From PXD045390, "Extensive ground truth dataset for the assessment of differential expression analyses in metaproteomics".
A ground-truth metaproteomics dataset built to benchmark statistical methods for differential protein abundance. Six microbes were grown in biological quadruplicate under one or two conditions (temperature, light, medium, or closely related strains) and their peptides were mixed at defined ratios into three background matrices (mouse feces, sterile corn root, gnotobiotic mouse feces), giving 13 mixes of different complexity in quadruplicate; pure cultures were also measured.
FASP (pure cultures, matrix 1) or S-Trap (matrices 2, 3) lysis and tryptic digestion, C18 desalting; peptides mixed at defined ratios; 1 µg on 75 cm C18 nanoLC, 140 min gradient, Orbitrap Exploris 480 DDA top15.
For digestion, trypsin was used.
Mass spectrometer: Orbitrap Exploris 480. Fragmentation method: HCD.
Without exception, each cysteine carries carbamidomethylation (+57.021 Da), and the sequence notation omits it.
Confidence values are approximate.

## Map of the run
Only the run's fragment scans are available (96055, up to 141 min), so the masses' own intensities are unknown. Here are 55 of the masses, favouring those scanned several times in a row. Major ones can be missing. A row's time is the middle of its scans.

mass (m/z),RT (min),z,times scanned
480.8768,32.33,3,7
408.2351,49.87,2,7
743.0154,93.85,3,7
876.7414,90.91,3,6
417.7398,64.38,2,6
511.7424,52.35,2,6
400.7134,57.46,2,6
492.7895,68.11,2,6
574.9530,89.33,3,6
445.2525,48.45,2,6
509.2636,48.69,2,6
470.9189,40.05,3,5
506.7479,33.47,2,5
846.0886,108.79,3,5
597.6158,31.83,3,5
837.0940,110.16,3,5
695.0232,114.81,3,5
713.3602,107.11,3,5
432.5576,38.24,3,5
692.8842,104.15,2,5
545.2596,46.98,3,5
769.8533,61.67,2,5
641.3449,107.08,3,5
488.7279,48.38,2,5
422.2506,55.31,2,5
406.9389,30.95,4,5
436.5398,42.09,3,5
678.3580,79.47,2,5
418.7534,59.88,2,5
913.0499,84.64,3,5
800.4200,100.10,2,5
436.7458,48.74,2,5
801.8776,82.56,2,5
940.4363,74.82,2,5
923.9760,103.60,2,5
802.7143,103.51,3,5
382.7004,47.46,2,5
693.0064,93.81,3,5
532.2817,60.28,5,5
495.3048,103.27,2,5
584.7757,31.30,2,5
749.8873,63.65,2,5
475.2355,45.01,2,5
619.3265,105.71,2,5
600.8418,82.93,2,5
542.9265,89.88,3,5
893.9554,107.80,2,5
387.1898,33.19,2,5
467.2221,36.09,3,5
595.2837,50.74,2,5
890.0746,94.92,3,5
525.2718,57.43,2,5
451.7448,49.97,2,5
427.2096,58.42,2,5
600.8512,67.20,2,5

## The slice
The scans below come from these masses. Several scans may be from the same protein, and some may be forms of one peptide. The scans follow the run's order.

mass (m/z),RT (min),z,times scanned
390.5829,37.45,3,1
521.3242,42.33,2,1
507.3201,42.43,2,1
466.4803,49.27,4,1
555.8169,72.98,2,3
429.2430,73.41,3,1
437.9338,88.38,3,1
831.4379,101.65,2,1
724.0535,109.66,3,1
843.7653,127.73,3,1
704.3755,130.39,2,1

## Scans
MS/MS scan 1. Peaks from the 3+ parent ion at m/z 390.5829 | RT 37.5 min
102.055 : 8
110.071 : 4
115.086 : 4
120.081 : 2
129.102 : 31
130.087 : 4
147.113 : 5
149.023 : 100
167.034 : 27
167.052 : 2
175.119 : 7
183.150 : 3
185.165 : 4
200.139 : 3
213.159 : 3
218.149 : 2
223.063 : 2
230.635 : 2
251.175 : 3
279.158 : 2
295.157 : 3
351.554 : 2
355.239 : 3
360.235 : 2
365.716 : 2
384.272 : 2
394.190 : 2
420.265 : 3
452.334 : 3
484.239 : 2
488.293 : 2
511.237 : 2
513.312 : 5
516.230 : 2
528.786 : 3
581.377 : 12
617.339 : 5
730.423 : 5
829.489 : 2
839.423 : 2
Peak annotations: [(102.055, "immonium E"), (175.119, "y1"), (360.235, "y3"), (365.716, "y6²⁺"), (488.293, "y4"), (617.339, "y5"), (730.423, "y6"), (829.489, "y7")]
Matches:
#1 KVLVIEQGKR - 90%

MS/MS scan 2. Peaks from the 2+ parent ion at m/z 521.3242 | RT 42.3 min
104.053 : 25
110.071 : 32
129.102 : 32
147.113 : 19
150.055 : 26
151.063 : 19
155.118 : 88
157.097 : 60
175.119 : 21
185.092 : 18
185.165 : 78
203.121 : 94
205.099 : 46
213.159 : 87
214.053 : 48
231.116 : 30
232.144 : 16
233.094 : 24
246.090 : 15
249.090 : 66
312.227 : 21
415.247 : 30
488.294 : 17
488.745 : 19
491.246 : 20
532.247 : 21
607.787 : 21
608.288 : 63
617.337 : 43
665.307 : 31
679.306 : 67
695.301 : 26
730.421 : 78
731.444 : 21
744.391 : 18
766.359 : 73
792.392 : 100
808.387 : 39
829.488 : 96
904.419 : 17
Against scan 1, the neutral mass is about 128.09 Da lighter. Shared peaks include that scan's y1, y4, y5, y6 and y7.
Peak annotations: [(175.119, "y1"), (185.165, "a2"), (213.159, "b2"), (312.227, "b3"), (415.247, "y7²⁺"), (488.294, "y4"), (617.337, "y5"), (730.421, "y6"), (829.488, "y7")]
Matches:
#1 VLVIEQGKR - 99%

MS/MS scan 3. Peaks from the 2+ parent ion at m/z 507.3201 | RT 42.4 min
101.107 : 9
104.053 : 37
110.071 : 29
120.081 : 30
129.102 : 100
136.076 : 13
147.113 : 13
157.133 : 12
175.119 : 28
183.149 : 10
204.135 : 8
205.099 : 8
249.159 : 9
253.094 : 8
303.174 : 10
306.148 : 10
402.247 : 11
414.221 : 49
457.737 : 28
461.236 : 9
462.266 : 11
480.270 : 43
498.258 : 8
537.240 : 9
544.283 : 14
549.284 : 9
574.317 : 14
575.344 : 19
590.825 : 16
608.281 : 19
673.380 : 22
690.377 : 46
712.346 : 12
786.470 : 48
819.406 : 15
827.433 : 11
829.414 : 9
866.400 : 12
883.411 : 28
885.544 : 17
Relative to scan 1, this peptide measures about 156.10 Da lighter. Shifted by that mass: scan 1's y3 to 204.135 (y2 here), y5 to 461.236 (y4 here), y6 to 574.317 (y5 here), y7 to 673.380 (y6 here).
Peak annotations: [(101.107, "a1"), (129.102, "y1-H2O"), (147.113, "y1"), (204.135, "y2"), (461.236, "y4"), (574.317, "y5"), (673.380, "y6"), (786.470, "y7"), (885.544, "y8")]
Matches:
#1 KVLVIEQGK - 99%
Probable second peptide in the scan: MGNYM(ox)VQR (2+), giving y1 175.119, y3 402.247, y4 549.284, y5 712.346, y7 883.411

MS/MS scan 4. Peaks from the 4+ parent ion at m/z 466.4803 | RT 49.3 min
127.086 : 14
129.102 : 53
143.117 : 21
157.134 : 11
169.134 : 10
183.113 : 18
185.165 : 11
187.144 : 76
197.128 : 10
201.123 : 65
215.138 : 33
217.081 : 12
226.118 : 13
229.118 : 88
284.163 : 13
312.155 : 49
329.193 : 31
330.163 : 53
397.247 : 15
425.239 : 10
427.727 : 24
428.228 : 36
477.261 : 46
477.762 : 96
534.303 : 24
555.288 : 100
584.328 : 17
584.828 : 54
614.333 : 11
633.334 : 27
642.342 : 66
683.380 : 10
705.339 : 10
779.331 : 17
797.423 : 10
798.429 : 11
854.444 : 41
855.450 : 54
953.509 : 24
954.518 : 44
Peak annotations: [(329.193, "y3")]
Matches:
#1 WGGDPHKPVEYGPNGPR - 25%
Probable second peptide in the scan: IDTIVGNKPEGPR (3+), giving b2 229.118, b3 330.163, y5 555.288, y6 683.380, y7 797.423, y8 854.444

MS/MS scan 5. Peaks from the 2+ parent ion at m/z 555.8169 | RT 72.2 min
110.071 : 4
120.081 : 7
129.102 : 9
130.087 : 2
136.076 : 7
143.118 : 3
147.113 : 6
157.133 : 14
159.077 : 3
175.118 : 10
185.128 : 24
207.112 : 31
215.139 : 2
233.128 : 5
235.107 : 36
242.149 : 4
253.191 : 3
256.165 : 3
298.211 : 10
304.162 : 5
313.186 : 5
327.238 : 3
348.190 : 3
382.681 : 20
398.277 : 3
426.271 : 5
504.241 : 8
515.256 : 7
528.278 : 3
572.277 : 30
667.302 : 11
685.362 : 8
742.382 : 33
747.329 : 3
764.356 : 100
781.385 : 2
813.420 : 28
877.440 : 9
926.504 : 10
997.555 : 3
Peak annotations: [(157.133, "a2"), (175.118, "y1"), (185.128, "b2"), (242.149, "internal LAG"), (256.165, "internal ALA"), (298.211, "b3"), (304.162, "y2"), (313.186, "internal ALAG"), (398.277, "a5"), (426.271, "b5"), (515.256, "y4"), (572.277, "y5"), (685.362, "y6"), (742.382, "y7"), (813.420, "y8"), (926.504, "y9")]
Matches:
#1 LALAGIGPNER - 99%
Probable second peptide in the scan: SFIPYAEER (2+), giving b2 235.107, b3 348.190, y4 504.241, y5 667.302, y6 764.356, y7 877.440

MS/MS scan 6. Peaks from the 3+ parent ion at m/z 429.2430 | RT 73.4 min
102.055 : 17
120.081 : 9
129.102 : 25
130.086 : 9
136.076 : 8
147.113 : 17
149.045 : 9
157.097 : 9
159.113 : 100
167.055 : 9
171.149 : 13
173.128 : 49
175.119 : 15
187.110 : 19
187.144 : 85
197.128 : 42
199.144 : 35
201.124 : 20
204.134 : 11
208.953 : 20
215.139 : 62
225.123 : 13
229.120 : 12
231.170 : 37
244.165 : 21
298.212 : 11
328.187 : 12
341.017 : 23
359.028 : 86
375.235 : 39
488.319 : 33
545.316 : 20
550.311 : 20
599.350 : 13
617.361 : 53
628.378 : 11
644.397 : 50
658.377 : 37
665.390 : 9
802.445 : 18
Peak annotations: [(102.055, "immonium E"), (129.102, "y1-H2O"), (130.086, "y1-NH3"), (136.076, "immonium Y"), (147.113, "y1"), (159.113, "a2"), (187.110, "b2"), (550.311, "y9²⁺"), (665.390, "y5"), (802.445, "y6")]
Matches:
#1 SVSPIHIEYLK - 90%

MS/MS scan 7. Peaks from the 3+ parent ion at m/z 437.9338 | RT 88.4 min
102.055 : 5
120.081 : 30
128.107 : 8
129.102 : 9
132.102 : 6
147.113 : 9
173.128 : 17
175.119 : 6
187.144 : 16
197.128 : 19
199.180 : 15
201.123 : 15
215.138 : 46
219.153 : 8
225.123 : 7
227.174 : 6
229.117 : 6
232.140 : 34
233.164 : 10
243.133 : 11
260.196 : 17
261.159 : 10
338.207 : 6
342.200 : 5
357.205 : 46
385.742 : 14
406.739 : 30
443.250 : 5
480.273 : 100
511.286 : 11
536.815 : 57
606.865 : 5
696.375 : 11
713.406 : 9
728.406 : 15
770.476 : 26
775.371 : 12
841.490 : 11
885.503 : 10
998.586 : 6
Peak annotations: [(129.102, "y1-H2O"), (147.113, "y1"), (173.128, "a2"), (201.123, "b2"), (260.196, "y2"), (385.742, "y7²⁺"), (443.250, "y8²⁺"), (606.865, "y11²⁺"), (770.476, "y7"), (885.503, "y8"), (998.586, "y9")]
Matches:
#1 VTLLDPGKLDLK - 99%

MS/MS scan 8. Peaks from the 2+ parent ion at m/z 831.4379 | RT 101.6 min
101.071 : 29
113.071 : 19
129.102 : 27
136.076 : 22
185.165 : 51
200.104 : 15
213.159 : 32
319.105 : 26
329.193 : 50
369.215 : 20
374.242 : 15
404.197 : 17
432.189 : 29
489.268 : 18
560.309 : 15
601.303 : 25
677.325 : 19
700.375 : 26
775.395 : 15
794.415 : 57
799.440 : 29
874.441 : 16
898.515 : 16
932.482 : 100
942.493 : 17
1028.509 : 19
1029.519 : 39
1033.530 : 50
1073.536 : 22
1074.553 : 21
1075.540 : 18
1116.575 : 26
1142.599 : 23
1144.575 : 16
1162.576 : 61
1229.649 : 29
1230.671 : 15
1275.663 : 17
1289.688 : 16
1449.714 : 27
Peak annotations: [(101.071, "immonium Q"), (136.076, "immonium Y"), (601.303, "y7"), (700.375, "y8"), (799.440, "y9"), (898.515, "y10"), (1289.688, "y13")]
Matches:
#1 MLQYDLVVVGSGPAGR - 90%

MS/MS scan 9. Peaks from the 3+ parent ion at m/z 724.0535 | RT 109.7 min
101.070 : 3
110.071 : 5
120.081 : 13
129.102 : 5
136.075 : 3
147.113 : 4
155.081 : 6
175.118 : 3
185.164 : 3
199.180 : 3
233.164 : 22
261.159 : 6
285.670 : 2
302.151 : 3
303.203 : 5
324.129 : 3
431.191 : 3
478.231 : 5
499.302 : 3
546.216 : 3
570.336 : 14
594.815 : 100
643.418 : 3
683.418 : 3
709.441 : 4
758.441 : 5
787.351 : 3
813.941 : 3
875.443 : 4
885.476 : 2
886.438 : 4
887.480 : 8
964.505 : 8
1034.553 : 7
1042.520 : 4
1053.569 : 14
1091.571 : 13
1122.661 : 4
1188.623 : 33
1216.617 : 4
Peak annotations: [(101.070, "a2"), (110.071, "immonium H"), (120.081, "immonium F"), (136.075, "immonium Y"), (175.118, "y1"), (285.670, "y5²⁺"), (570.336, "y5"), (683.418, "y6"), (885.476, "y8"), (964.505, "y18²⁺"), (1053.569, "y10"), (1216.617, "y11")]
Matches:
#1 AGIGSFLGLHYPASDIPVQAR isolated at M+1 - 90%

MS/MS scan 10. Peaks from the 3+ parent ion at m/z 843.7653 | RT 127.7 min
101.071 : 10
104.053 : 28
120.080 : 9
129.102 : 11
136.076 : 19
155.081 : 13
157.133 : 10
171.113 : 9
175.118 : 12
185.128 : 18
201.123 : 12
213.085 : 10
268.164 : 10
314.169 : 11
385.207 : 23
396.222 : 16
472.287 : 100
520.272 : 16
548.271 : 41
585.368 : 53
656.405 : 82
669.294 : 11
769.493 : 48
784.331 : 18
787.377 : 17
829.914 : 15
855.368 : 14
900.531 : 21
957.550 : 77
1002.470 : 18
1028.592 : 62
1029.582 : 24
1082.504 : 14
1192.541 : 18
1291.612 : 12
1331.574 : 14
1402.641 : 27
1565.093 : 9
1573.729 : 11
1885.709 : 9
Peak annotations: [(104.053, "immonium M"), (136.076, "immonium Y"), (157.133, "a2"), (171.113, "internal AV"), (175.118, "y1"), (185.128, "b2"), (201.123, "internal IS"), (213.085, "internal PD"), (314.169, "b3"), (385.207, "b4"), (472.287, "y4"), (520.272, "a5"), (548.271, "b5"), (585.368, "y5"), (656.405, "y6"), (769.493, "y7"), (900.531, "y8"), (957.550, "y9"), (1002.470, "b9"), (1028.592, "y10"), (1331.574, "b12"), (1402.641, "b13")]
Matches:
#1 LAEAYPDLEVDDAVAGMLAIPISR - 99%

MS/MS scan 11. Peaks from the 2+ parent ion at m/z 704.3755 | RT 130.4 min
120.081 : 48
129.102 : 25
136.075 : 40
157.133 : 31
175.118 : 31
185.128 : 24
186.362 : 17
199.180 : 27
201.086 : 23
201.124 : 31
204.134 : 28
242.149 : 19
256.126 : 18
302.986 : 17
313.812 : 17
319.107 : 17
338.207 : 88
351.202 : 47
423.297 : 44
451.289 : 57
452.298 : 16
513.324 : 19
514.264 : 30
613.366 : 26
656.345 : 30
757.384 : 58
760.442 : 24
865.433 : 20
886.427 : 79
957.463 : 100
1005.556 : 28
Peak annotations: [(120.081, "immonium F"), (129.102, "y1-H2O"), (136.075, "immonium Y"), (157.133, "internal LA-CO"), (185.128, "internal LA"), (201.086, "internal AE"), (204.134, "y2"), (338.207, "b3"), (351.202, "y3"), (423.297, "a4"), (451.289, "b4"), (514.264, "y4"), (656.345, "y6"), (757.384, "y7"), (886.427, "y8"), (957.463, "y9")]
Matches:
#1 (pyro)-QLLLAETAAYFGK - 99%

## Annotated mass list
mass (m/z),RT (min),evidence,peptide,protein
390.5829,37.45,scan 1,KVLVIEQGKR,sthA
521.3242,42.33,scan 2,VLVIEQGKR,sthA
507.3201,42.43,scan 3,KVLVIEQGK,sthA
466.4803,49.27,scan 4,WGGDPHKPVEYGPNGPR (only a guess),"histidine kinase (Q1MCX7), if the peptide is right"
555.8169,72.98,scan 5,LALAGIGPNER,histidine kinase (Q1MCX7)
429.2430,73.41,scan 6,SVSPIHIEYLK,histidine kinase (Q1MCX7)
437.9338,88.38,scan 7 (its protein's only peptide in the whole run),VTLLDPGKLDLK,AsnC family transcriptional regulator (Q1MI55) (rests on one peptide)
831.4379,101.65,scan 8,MLQYDLVVVGSGPAGR,sthA
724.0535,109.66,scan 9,AGIGSFLGLHYPASDIPVQAR isolated at M+1,histidine kinase (Q1MCX7)
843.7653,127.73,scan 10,LAEAYPDLEVDDAVAGMLAIPISR,histidine kinase (Q1MCX7)
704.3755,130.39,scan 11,(pyro)-QLLLAETAAYFGK,histidine kinase (Q1MCX7)

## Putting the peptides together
- Scans 1, 2, 3 and 8: 4 peptides of Soluble pyridine nucleotide transhydrogenase (sthA, Q1MHK5, Rhizobium johnstonii). These scans cover residues 1-16 and 28-37 of its 468 residues.
- Scans 5, 6, 9, 10 and 11: 5 peptides of histidine kinase (RL3714, Q1MCX7, Rhizobium johnstonii). These scans cover residues 185-205, 246-256, 367-377, 400-423 and 581-593 of its 855 residues. Scan 4 may belong here too.